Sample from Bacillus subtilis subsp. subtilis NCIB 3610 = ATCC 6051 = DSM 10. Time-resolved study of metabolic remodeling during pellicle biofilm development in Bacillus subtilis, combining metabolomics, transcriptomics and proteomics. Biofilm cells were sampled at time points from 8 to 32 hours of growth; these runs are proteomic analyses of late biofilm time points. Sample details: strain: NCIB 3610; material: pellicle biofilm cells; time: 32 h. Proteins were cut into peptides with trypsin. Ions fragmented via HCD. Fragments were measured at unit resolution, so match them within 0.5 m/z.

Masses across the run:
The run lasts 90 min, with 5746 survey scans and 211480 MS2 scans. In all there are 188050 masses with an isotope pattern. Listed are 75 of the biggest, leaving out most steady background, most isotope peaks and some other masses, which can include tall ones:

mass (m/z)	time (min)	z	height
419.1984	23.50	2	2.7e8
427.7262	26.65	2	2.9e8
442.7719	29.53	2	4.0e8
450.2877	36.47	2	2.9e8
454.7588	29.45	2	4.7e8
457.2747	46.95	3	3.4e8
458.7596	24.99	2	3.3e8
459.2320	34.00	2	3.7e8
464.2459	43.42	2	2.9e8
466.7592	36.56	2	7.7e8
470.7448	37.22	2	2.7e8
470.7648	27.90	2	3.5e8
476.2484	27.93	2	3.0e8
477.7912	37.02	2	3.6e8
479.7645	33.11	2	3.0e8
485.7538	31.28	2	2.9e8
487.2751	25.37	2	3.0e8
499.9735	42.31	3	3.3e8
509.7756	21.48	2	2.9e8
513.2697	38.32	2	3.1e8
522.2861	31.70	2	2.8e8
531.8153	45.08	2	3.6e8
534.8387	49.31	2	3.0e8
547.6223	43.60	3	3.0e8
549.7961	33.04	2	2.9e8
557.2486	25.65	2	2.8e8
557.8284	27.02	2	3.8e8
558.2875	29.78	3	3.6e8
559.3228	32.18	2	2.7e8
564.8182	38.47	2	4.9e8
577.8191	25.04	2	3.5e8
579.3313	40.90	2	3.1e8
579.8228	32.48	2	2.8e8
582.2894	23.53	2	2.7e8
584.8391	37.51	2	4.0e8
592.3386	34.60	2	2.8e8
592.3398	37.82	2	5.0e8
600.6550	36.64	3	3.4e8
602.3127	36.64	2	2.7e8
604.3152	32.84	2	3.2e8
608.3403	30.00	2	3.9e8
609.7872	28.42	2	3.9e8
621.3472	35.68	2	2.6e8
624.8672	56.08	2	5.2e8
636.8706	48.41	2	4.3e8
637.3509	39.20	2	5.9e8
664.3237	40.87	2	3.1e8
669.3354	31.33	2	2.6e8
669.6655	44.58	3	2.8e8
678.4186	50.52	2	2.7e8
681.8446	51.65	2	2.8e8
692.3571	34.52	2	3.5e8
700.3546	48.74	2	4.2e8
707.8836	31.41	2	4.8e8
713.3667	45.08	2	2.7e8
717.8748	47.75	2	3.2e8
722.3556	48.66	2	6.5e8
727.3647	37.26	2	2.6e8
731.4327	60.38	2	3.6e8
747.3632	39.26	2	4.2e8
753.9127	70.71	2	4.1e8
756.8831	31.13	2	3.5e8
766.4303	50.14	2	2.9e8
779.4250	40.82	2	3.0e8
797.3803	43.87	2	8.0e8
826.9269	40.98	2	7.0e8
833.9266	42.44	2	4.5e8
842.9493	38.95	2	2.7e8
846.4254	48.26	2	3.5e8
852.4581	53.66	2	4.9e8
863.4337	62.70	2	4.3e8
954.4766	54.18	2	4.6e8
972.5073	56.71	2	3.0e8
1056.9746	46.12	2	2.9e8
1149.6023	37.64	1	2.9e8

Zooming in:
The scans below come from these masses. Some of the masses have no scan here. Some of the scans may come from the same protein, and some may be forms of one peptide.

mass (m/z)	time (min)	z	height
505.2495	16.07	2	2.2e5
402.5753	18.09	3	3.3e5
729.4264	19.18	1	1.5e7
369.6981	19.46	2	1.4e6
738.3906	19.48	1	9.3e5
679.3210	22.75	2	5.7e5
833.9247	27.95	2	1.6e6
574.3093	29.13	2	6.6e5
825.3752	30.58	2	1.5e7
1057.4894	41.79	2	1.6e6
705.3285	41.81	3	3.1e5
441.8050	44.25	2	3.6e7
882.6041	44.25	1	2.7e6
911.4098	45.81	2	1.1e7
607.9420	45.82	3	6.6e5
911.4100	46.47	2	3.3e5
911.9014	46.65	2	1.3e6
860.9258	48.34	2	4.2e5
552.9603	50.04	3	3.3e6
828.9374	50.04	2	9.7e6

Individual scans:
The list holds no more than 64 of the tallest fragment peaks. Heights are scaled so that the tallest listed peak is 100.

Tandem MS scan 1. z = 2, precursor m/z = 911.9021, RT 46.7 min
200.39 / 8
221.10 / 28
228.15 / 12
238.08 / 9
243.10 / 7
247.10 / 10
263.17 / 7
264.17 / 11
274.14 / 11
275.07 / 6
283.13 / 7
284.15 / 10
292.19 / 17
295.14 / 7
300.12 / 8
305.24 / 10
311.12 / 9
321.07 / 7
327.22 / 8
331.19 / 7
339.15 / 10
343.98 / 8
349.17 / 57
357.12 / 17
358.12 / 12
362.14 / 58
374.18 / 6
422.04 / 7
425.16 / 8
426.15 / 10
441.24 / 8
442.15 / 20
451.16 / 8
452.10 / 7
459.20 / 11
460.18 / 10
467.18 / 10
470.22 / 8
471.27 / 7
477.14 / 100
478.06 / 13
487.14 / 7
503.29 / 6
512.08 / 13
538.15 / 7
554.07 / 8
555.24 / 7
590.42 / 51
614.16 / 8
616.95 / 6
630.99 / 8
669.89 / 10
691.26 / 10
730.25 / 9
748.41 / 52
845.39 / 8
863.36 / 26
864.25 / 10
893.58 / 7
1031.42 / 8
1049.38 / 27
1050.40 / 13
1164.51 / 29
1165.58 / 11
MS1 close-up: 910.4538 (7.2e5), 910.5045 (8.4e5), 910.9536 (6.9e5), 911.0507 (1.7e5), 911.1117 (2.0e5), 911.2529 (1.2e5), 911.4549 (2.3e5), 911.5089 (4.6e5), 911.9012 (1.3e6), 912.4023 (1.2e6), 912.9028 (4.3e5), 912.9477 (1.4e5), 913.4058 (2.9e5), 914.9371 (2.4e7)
Ranked matches:
  GYQYFDWDGTIN[+0.9840]GGTK	99%
Source protein: Minor extracellular protease Vpr (vpr, P29141)
Fragment assignments: {"b2": 221.10, "y3": 305.24, "a3": 321.07, "b3-H2O": 331.19, "b3": 349.17, "y4": 362.14, "y5-H2O": 459.20, "y5": 477.14, "y5 13C": 478.06, "b4": 512.08, "y6": 590.42, "y7": 691.26, "y8-H2O": 730.25, "y8": 748.41, "y9-H2O": 845.39, "y9": 863.36, "y9 13C": 864.25, "y10-H2O": 1031.42, "y10": 1049.38, "y10 13C": 1050.40, "y11": 1164.51, "y11 13C": 1165.58}

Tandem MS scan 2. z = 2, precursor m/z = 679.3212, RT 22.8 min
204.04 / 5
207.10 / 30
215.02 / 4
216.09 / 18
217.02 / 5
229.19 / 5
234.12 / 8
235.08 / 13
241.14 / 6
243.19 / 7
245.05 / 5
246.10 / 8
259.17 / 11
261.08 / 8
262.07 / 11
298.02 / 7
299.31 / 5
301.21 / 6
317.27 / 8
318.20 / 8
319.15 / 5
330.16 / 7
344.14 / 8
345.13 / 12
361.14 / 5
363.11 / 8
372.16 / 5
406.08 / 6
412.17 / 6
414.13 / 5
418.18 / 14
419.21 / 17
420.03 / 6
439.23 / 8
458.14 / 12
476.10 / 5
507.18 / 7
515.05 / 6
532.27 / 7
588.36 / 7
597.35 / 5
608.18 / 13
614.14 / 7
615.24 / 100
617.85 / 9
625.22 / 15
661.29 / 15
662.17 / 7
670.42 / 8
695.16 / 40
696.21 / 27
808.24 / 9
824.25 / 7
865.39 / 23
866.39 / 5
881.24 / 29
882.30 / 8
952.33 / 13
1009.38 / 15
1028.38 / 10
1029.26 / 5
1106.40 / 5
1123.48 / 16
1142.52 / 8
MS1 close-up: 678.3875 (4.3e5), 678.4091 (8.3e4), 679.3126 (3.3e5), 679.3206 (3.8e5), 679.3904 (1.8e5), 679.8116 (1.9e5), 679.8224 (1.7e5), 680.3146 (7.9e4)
Ranked matches:
  SFNGSGISTSGTSR	99%
Source protein: Minor extracellular protease Vpr (vpr, P29141)
Fragment assignments: {"a2": 207.10, "b2": 235.08, "y2-NH3": 245.05, "y2": 262.07, "y3-H2O": 345.13, "y3": 363.11, "b4": 406.08, "b5-NH3": 476.10, "y5": 507.18, "y6": 608.18, "precursor-H2O^2": 670.42, "y7": 695.16, "y8": 808.24, "y9": 865.39, "y9 13C": 866.39, "y10": 952.33, "y11": 1009.38, "y12-NH3": 1106.40, "y12": 1123.48}

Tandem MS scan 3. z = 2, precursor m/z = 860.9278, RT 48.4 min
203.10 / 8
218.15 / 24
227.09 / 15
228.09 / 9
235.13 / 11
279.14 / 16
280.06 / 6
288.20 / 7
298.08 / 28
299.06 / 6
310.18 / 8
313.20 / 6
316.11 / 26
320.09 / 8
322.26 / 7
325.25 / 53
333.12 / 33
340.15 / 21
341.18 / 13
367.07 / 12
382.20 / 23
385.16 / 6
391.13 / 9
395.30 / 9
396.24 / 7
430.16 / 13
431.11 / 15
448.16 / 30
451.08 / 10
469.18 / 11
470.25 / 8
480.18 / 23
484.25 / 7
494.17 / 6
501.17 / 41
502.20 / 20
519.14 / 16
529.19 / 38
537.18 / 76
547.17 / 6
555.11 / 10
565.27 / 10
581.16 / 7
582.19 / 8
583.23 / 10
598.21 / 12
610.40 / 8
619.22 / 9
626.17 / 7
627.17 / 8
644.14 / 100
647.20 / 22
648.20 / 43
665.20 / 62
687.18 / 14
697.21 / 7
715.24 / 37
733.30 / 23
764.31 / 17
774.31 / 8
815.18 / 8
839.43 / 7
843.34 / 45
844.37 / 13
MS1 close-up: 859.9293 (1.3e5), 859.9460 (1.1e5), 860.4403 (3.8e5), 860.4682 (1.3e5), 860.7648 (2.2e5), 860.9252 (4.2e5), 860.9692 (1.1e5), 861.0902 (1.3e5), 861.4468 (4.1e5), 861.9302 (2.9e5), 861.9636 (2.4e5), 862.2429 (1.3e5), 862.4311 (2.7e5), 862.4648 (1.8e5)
Ranked matches:
  DSLVSPGSYSYGTFLK	90%
Source protein: Minor extracellular protease Vpr (vpr, P29141)
Fragment assignments: {"b2": 203.10, "a3": 288.20, "b3-H2O": 298.08, "b3": 316.11, "b5-H2O": 484.25, "y5": 565.27, "b6-H2O": 581.16, "y11^2": 610.40}

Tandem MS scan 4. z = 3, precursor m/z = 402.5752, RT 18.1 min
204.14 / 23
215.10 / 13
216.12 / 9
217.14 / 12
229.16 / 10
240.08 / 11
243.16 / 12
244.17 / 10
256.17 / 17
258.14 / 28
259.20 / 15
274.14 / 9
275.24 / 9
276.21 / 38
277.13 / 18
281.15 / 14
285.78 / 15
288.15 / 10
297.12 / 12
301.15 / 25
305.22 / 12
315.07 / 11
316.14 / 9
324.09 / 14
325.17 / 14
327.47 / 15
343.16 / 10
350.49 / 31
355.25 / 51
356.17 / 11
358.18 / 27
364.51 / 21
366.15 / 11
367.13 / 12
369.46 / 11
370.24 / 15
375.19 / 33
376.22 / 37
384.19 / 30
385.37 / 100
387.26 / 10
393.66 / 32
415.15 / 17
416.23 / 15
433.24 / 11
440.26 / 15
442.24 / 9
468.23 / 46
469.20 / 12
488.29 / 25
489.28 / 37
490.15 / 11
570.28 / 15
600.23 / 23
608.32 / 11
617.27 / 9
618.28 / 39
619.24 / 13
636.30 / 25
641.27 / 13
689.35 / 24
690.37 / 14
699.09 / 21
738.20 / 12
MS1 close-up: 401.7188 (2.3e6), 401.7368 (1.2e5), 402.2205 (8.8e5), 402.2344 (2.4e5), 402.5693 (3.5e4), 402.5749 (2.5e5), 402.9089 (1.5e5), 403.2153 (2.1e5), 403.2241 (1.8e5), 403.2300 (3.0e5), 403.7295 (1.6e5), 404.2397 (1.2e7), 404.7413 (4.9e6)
Ranked matches:
  RVVIPAHQTGK	99%
Source protein: Minor extracellular protease Vpr (vpr, P29141)
Fragment assignments: {"y2": 204.14, "b2": 256.17, "y5^2": 285.78, "y3-NH3": 288.15, "y3": 305.22, "y10^3": 350.49, "b3": 355.25, "b3 13C": 356.17, "b7^2": 387.26, "y4": 433.24, "b4": 468.23, "b4 13C": 469.20, "y5": 570.28, "y6": 641.27}

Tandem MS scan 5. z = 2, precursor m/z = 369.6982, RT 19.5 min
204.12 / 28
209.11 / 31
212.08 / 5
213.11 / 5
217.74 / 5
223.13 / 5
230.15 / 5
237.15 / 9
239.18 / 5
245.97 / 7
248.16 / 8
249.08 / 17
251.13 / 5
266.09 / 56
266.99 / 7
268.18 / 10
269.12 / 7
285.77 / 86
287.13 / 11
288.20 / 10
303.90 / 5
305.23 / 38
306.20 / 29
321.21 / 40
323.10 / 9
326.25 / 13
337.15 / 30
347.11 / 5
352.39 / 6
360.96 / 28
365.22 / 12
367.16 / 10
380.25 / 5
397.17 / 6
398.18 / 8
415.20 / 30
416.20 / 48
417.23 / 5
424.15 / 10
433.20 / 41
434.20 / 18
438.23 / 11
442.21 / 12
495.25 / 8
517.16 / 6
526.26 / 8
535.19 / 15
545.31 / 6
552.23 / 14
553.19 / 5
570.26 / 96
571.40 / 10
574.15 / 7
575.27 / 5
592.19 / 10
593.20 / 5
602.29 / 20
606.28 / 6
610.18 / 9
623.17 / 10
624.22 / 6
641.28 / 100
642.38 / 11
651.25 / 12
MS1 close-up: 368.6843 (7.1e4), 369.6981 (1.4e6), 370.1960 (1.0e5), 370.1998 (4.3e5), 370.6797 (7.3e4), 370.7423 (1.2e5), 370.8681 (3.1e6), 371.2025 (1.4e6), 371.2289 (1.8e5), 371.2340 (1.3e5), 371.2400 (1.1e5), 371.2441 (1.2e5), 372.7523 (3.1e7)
Against scan 4, the neutral mass is about 467.32 Da lighter. The peaks in common include scan 4's y2, y3, y4, y5, y5^2 and y6.
Ranked matches:
  PAHQTGK	99%
Source protein: Minor extracellular protease Vpr (vpr, P29141)
Fragment assignments: {"y2": 204.12, "y5^2": 285.77, "y3-H2O": 287.13, "y3": 305.23, "y6^2": 321.21, "precursor-H2O^2": 360.96, "b4-H2O or y4-NH3": 416.20, "y4": 433.20, "b5-H2O": 517.16, "b5": 535.19, "y5-H2O": 552.23, "y5": 570.26, "y5 13C": 571.40, "b6": 592.19, "b6 13C": 593.20, "y6": 641.28, "y6 13C": 642.38}

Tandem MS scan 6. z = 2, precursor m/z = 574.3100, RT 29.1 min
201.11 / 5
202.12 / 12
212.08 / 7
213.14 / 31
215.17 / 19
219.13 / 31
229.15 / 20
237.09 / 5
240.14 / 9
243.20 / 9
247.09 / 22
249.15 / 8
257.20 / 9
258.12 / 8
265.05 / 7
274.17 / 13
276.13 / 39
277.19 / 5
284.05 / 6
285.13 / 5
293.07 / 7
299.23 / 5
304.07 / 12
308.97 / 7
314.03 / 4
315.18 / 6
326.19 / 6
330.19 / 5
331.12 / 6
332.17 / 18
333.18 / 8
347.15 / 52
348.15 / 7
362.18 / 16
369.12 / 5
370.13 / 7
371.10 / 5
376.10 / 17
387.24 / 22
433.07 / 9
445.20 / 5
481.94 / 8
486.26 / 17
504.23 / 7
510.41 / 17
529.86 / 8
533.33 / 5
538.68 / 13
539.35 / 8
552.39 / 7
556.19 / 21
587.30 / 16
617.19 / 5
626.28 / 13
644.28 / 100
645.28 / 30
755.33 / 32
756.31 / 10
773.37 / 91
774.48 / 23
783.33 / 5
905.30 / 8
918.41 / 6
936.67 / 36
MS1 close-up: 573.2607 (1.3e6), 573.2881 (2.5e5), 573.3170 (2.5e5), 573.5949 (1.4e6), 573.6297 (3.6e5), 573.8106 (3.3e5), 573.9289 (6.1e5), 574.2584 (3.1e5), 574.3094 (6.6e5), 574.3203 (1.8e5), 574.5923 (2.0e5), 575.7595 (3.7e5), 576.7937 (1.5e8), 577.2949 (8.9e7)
Ranked matches:
  AGT[-18.0106]YEGTVIVR	85%
Source protein: Minor extracellular protease Vpr (vpr, P29141)
Fragment assignments: {"b3": 212.08, "y2": 274.17, "a4": 347.15, "y3-H2O": 369.12, "y3-NH3": 370.13, "y3": 387.24, "y4": 486.26, "b5": 504.23, "y9^2": 510.41, "y10^2": 538.68, "y5": 587.30, "y6-H2O": 626.28, "y6": 644.28, "y6 13C": 645.28, "y7": 773.37, "y7 13C": 774.48, "y8-H2O": 918.41, "y8": 936.67}

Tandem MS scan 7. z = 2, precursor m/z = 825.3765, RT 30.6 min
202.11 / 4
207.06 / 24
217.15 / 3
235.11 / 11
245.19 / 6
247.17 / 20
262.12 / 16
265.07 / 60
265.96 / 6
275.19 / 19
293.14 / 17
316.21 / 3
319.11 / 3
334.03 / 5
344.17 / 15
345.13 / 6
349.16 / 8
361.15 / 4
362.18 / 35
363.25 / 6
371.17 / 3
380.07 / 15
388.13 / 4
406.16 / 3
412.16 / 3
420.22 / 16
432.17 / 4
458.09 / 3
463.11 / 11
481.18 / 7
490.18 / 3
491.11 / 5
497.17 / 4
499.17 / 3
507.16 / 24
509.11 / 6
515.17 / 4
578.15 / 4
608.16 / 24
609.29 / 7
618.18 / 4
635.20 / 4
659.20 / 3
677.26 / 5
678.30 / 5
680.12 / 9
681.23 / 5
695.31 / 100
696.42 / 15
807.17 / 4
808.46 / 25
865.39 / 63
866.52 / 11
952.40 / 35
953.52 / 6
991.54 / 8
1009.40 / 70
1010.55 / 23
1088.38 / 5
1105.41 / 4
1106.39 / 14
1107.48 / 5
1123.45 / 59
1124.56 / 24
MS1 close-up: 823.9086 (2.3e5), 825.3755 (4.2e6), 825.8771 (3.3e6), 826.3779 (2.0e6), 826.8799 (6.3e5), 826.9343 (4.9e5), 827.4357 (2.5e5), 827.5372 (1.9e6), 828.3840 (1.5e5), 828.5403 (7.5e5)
Compared with scan 2, the neutral mass is about 292.11 Da heavier. Recurring here: that scan's y5, y6, y7, y8, y9, y10, y11 and y12.
Ranked matches:
  EYSFNGSGISTSGTSR	99%
Source protein: Minor extracellular protease Vpr (vpr, P29141)
Fragment assignments: {"y2": 262.12, "a2": 265.07, "b2-H2O": 275.19, "b2": 293.14, "b3-H2O": 362.18, "b3": 380.07, "y4": 420.22, "y5-NH3": 490.18, "a4": 499.17, "y5": 507.16, "b4-H2O": 509.11, "y6": 608.16, "y6 13C": 609.29, "y7-H2O": 677.26, "b6-H2O": 680.12, "y7": 695.31, "y7 13C": 696.42, "y8": 808.46, "y9": 865.39, "y9 13C": 866.52, "y10": 952.40, "y10 13C": 953.52, "y11": 1009.40, "y11 13C": 1010.55, "y12-H2O": 1105.41, "y12-NH3": 1106.39, "y12-NH3 13C": 1107.48, "y12": 1123.45, "y12 13C": 1124.56}

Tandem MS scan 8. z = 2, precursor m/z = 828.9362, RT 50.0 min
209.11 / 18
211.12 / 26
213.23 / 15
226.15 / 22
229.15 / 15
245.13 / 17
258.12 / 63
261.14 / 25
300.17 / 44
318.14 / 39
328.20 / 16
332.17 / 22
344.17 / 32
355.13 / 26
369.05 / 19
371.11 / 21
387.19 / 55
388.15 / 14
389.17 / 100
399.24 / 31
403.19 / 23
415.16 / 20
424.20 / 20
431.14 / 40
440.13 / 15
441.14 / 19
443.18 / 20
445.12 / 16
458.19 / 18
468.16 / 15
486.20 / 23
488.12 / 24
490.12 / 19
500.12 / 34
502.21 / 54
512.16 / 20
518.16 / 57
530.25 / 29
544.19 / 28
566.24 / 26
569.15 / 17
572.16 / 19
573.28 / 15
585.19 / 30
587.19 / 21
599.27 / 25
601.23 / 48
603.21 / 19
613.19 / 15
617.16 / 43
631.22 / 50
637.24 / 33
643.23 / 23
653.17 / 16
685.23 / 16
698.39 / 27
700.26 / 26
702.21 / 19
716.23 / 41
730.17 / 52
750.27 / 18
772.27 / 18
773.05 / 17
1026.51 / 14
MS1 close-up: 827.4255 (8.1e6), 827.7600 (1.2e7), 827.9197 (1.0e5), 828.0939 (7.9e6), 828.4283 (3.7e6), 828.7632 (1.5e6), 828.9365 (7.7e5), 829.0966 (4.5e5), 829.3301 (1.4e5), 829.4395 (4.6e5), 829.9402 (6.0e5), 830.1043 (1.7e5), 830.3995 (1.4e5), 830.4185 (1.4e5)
Ranked matches:
  LPAGEYYLLAYAANK	90%
Source protein: Minor extracellular protease Vpr (vpr, P29141)
Fragment assignments: {"b2": 211.12, "y2": 261.14, "y3": 332.17, "y4": 403.19, "a5": 440.13, "b5": 468.16, "y5": 566.24, "a6": 603.21, "b6-H2O": 613.19, "b6": 631.22, "y6": 637.24, "y7": 750.27, "y9": 1026.51}

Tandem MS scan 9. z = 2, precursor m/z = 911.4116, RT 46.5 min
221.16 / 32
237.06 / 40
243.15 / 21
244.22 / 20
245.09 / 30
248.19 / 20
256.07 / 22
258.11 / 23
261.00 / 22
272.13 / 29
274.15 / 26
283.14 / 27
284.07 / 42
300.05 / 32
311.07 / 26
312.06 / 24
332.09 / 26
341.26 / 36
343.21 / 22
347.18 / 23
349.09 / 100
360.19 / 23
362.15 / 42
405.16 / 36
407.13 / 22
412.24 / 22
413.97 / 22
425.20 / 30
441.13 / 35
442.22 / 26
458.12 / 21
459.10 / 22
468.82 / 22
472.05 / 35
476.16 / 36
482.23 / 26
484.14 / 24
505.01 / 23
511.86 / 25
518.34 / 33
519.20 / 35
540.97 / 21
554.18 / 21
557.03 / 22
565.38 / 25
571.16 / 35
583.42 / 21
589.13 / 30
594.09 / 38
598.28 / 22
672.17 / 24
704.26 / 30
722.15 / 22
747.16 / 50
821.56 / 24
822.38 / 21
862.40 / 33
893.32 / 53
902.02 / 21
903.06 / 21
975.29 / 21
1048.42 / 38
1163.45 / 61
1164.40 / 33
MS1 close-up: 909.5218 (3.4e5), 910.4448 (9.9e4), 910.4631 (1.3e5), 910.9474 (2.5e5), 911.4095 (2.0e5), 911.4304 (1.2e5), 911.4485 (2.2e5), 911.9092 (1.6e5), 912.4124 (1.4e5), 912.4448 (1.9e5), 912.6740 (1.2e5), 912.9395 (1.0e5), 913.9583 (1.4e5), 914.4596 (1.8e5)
Relative to scan 1, the neutral mass is about 0.98 Da lighter. The peaks in common include that scan's b2, b3 and y4.
Ranked matches:
  GYQYFDWDGTINGGTK	99%
Source protein: Minor extracellular protease Vpr (vpr, P29141)
Fragment assignments: {"b2": 221.16, "y2": 248.19, "b3-NH3": 332.09, "b3": 349.09, "y4": 362.15, "y5-H2O": 458.12, "y5-NH3": 459.10, "y5": 476.16, "a4": 484.14, "y6": 589.13, "y8": 747.16, "y9": 862.40, "y10": 1048.42, "y11": 1163.45, "y11 13C": 1164.40}

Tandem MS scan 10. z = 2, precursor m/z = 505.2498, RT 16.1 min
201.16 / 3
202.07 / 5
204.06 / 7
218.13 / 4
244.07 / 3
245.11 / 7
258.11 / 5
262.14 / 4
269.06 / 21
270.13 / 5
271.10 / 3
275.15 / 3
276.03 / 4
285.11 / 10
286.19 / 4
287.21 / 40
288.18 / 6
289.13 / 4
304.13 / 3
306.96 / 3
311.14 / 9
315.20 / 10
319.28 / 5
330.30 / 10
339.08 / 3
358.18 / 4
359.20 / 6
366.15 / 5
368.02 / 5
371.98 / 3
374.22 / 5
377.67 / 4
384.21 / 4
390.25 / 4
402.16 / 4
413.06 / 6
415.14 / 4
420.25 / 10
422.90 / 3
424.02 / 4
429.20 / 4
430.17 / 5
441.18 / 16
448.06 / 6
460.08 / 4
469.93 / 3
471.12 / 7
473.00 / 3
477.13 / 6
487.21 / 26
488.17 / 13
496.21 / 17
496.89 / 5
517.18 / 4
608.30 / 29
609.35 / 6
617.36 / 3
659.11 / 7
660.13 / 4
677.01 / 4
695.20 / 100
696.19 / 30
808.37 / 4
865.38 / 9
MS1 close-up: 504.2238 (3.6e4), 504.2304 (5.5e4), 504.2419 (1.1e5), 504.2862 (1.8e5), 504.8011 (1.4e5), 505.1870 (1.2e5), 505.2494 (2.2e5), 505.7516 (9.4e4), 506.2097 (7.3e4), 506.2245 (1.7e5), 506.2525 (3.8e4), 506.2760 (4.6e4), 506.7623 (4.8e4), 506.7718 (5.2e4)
Relative to scan 2, the neutral mass is about 348.14 Da lighter. The peaks in common include that scan's y2, y6, y7, y8 and y9.
Ranked matches:
  GSGISTSGTSR	99%
Source protein: Minor extracellular protease Vpr (vpr, P29141)
Fragment assignments: {"b3": 202.07, "y2": 262.14, "a4": 287.21, "b4": 315.20, "a5": 374.22, "b5-H2O": 384.21, "b5": 402.16, "y4": 420.25, "precursor-H2O^2": 496.21, "y6": 608.30, "y6 13C": 609.35, "y7": 695.20, "y7 13C": 696.19, "y8": 808.37, "y9": 865.38}

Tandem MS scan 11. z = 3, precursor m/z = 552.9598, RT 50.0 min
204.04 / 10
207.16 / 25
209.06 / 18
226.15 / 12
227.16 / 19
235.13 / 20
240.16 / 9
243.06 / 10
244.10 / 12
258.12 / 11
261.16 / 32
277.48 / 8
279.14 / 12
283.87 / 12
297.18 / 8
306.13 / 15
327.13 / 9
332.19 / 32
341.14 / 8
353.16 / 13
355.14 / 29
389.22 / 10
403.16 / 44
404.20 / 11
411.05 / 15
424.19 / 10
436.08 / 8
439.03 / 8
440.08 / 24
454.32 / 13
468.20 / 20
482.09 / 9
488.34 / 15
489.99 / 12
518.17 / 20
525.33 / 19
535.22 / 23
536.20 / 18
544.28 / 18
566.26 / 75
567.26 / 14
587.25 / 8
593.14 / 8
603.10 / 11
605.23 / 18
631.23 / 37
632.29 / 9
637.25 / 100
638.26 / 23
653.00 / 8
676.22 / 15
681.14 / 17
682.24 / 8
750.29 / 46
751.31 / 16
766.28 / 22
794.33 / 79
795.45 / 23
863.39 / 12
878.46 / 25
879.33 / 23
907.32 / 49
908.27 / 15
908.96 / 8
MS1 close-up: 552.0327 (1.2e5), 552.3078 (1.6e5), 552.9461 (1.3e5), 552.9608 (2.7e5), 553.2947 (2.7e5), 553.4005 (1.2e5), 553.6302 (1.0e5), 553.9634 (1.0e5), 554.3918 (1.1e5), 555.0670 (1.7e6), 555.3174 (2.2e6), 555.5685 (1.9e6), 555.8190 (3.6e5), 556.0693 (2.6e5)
The same neutral mass as scan 8, in a different charge state and at about the same time. Recurring here: that scan's b5, b6, y2, y3, y4, y5, y6 and y7.
Ranked matches:
  LPAGEYYLLAYAANK	99%
Source protein: Minor extracellular protease Vpr (vpr, P29141)
Fragment assignments: {"y2-H2O": 243.06, "y2-NH3": 244.10, "y2": 261.16, "y3": 332.19, "y4": 403.16, "y4 13C": 404.20, "b8^2": 454.32, "b5": 468.20, "y5": 566.26, "y5 13C": 567.26, "b6": 631.23, "b6 13C": 632.29, "y6": 637.25, "y6 13C": 638.26, "y7": 750.29, "y7 13C": 751.31, "b7": 794.33, "b7 13C": 795.45, "y8": 863.39, "b8": 907.32, "b8 13C": 908.27}

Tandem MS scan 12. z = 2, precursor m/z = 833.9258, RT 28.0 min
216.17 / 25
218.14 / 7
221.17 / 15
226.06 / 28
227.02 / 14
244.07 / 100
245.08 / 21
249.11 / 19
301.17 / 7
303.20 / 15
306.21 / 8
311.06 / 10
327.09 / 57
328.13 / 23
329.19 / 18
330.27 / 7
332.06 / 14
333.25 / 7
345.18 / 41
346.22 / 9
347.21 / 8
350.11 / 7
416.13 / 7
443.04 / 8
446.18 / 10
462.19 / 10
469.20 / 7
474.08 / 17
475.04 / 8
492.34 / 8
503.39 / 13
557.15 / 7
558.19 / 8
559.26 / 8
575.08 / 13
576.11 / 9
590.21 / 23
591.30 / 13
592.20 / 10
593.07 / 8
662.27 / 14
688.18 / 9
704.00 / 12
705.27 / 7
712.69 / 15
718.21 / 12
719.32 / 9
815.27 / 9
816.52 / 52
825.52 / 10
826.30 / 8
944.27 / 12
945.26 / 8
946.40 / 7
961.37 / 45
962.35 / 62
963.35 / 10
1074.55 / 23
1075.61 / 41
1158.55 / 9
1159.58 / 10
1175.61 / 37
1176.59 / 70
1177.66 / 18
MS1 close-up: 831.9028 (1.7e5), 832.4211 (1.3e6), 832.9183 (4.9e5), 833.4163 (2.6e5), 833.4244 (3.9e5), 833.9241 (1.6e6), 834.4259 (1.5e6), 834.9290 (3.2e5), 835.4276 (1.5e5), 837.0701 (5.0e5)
Ranked matches:
  NETFTIENQSSIRK	99%
Source protein: Minor extracellular protease Vpr (vpr, P29141)
Fragment assignments: {"a2": 216.17, "b2-H2O": 226.06, "b2": 244.07, "y2": 303.20, "b3-H2O": 327.09, "b3": 345.18, "y3": 416.13, "b4-H2O": 474.08, "b4": 492.34, "y4": 503.39, "y5": 590.21, "y8": 961.37, "y9": 1074.55, "y10-NH3": 1158.55, "y10": 1175.61}

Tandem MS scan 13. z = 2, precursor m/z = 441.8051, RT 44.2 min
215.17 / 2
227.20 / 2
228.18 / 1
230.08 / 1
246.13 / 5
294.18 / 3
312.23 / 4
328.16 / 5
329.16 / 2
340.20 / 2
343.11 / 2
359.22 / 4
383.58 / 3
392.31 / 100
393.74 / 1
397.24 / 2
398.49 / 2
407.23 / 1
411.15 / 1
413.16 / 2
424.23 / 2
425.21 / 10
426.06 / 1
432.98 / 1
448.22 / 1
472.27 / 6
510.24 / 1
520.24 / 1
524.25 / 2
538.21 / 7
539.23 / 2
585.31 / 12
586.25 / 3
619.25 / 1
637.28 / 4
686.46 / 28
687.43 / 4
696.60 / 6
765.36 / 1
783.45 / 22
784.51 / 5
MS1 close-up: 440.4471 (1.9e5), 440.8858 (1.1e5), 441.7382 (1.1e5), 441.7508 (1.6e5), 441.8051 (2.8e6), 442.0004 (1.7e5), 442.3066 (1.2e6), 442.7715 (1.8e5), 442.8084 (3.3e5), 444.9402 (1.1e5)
Ranked matches:
  VPTLLIVK	99%
Source protein: Minor extracellular protease Vpr (vpr, P29141)
Fragment assignments: {"y2": 246.13, "y3": 359.22, "y7^2": 392.31, "b4": 411.15, "y4": 472.27, "b5": 524.25, "y5": 585.31, "y5 13C": 586.25, "b6": 637.28, "y6": 686.46, "y6 13C": 687.43, "y7": 783.45, "y7 13C": 784.51}

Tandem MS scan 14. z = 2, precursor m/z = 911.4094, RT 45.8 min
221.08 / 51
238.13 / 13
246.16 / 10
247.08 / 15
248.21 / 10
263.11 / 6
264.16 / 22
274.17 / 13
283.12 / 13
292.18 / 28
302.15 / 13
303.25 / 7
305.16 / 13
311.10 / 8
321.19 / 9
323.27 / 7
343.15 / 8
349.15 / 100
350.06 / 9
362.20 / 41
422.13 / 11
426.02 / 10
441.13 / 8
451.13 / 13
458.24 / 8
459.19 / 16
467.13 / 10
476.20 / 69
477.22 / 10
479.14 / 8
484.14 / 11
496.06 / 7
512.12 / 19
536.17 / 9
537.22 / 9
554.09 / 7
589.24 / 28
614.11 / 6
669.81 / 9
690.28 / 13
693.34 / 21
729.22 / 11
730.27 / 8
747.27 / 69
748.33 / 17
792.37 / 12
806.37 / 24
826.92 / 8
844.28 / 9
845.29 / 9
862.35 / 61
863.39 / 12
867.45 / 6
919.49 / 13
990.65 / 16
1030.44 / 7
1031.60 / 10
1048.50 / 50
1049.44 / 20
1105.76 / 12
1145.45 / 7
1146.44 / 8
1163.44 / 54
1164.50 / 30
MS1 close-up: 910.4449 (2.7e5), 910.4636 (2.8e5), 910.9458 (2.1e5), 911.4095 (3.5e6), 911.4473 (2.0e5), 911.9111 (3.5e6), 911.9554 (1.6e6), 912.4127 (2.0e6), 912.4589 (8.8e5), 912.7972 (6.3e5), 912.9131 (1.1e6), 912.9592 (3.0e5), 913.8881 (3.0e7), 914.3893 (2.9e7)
The same precursor as scan 9. Recurring here: scan 9's b3, y4, y5, y6, y8, y9, y10 and y11.
Ranked matches:
  GYQYFDWDGTINGGTK	99%
Source protein: Minor extracellular protease Vpr (vpr, P29141)
Fragment assignments: {"b2": 221.08, "y3": 305.16, "a3": 321.19, "b3": 349.15, "b3 13C": 350.06, "y4": 362.20, "y5-H2O": 458.24, "y5-NH3": 459.19, "y5": 476.20, "y5 13C": 477.22, "a4": 484.14, "b4": 512.12, "y6": 589.24, "y7": 690.28, "y8": 747.27, "y8 13C": 748.33, "y9": 862.35, "y9 13C": 863.39, "y10-H2O": 1030.44, "y10": 1048.50, "y10 13C": 1049.44, "y11-H2O": 1145.45, "y11-NH3": 1146.44, "y11": 1163.44, "y11 13C": 1164.50}

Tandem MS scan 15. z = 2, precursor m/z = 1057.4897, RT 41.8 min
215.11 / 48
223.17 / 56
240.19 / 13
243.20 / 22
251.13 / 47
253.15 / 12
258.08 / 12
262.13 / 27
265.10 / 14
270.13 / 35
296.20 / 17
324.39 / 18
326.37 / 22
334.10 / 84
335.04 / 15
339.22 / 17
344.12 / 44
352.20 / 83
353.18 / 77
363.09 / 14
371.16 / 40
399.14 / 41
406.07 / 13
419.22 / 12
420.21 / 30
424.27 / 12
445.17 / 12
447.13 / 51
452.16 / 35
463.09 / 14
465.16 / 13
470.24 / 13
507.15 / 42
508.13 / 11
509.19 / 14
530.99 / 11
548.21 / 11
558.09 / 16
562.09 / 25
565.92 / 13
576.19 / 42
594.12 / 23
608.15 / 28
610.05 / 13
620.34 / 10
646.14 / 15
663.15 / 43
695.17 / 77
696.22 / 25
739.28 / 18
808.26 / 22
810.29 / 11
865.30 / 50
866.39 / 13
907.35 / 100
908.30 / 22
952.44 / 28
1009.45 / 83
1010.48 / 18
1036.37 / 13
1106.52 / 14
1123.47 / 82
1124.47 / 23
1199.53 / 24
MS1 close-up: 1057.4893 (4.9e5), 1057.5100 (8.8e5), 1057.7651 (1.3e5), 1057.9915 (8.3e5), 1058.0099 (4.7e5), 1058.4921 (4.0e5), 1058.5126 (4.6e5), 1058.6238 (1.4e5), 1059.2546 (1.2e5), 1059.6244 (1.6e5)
Compared with scan 7, the neutral mass is about 464.23 Da heavier. The peaks in common include scan 7's y5, y6, y7, y8, y9, y10, y11 and y12.
Ranked matches:
  SYTLEYSFNGSGISTSGTSR	99%
Source protein: Minor extracellular protease Vpr (vpr, P29141)
Fragment assignments: {"a2": 223.17, "b2": 251.13, "y2": 262.13, "b3-H2O": 334.10, "b3": 352.20, "y3": 363.09, "y4": 420.21, "b4-H2O": 447.13, "b4": 465.16, "y5": 507.15, "y5 13C": 508.13, "b5-H2O": 576.19, "b5": 594.12, "y6": 608.15, "y7": 695.17, "y7 13C": 696.22, "b6-H2O": 739.28, "y8": 808.26, "y9": 865.30, "y9 13C": 866.39, "y10": 952.44, "y11": 1009.45, "y11 13C": 1010.48, "y12-NH3": 1106.52, "y12": 1123.47, "y12 13C": 1124.47}

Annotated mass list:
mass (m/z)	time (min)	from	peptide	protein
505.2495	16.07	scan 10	GSGISTSGTSR	vpr
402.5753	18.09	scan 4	RVVIPAHQTGK	vpr
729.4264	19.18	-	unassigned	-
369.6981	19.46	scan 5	PAHQTGK	vpr
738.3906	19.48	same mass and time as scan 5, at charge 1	PAHQTGK	vpr
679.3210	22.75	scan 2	SFNGSGISTSGTSR	vpr
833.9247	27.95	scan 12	NETFTIENQSSIRK	vpr
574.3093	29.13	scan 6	AGT[-18.0106]YEGTVIVR	vpr
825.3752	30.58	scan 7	EYSFNGSGISTSGTSR	vpr
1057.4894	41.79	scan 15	SYTLEYSFNGSGISTSGTSR	vpr
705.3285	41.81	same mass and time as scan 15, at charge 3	SYTLEYSFNGSGISTSGTSR	vpr
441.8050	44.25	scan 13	VPTLLIVK	vpr
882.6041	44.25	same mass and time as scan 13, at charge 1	VPTLLIVK	vpr
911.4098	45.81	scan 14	GYQYFDWDGTINGGTK	vpr
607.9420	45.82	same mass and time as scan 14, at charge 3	GYQYFDWDGTINGGTK	vpr
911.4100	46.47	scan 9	GYQYFDWDGTINGGTK	vpr
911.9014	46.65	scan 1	GYQYFDWDGTIN[+0.9840]GGTK	vpr
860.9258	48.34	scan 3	DSLVSPGSYSYGTFLK	vpr
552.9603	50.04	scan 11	LPAGEYYLLAYAANK	vpr
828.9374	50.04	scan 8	LPAGEYYLLAYAANK	vpr

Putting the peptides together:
- Scans 1, 2, 3, 4, 5, 6, 7, 8, 9, 10, 11, 12, 13, 14 and 15: 12 peptides of Minor extracellular protease Vpr (vpr, P29141). These scans cover residues 597-612, 620-663, 677-687, 696-703 and 761-791 of its 806 residues.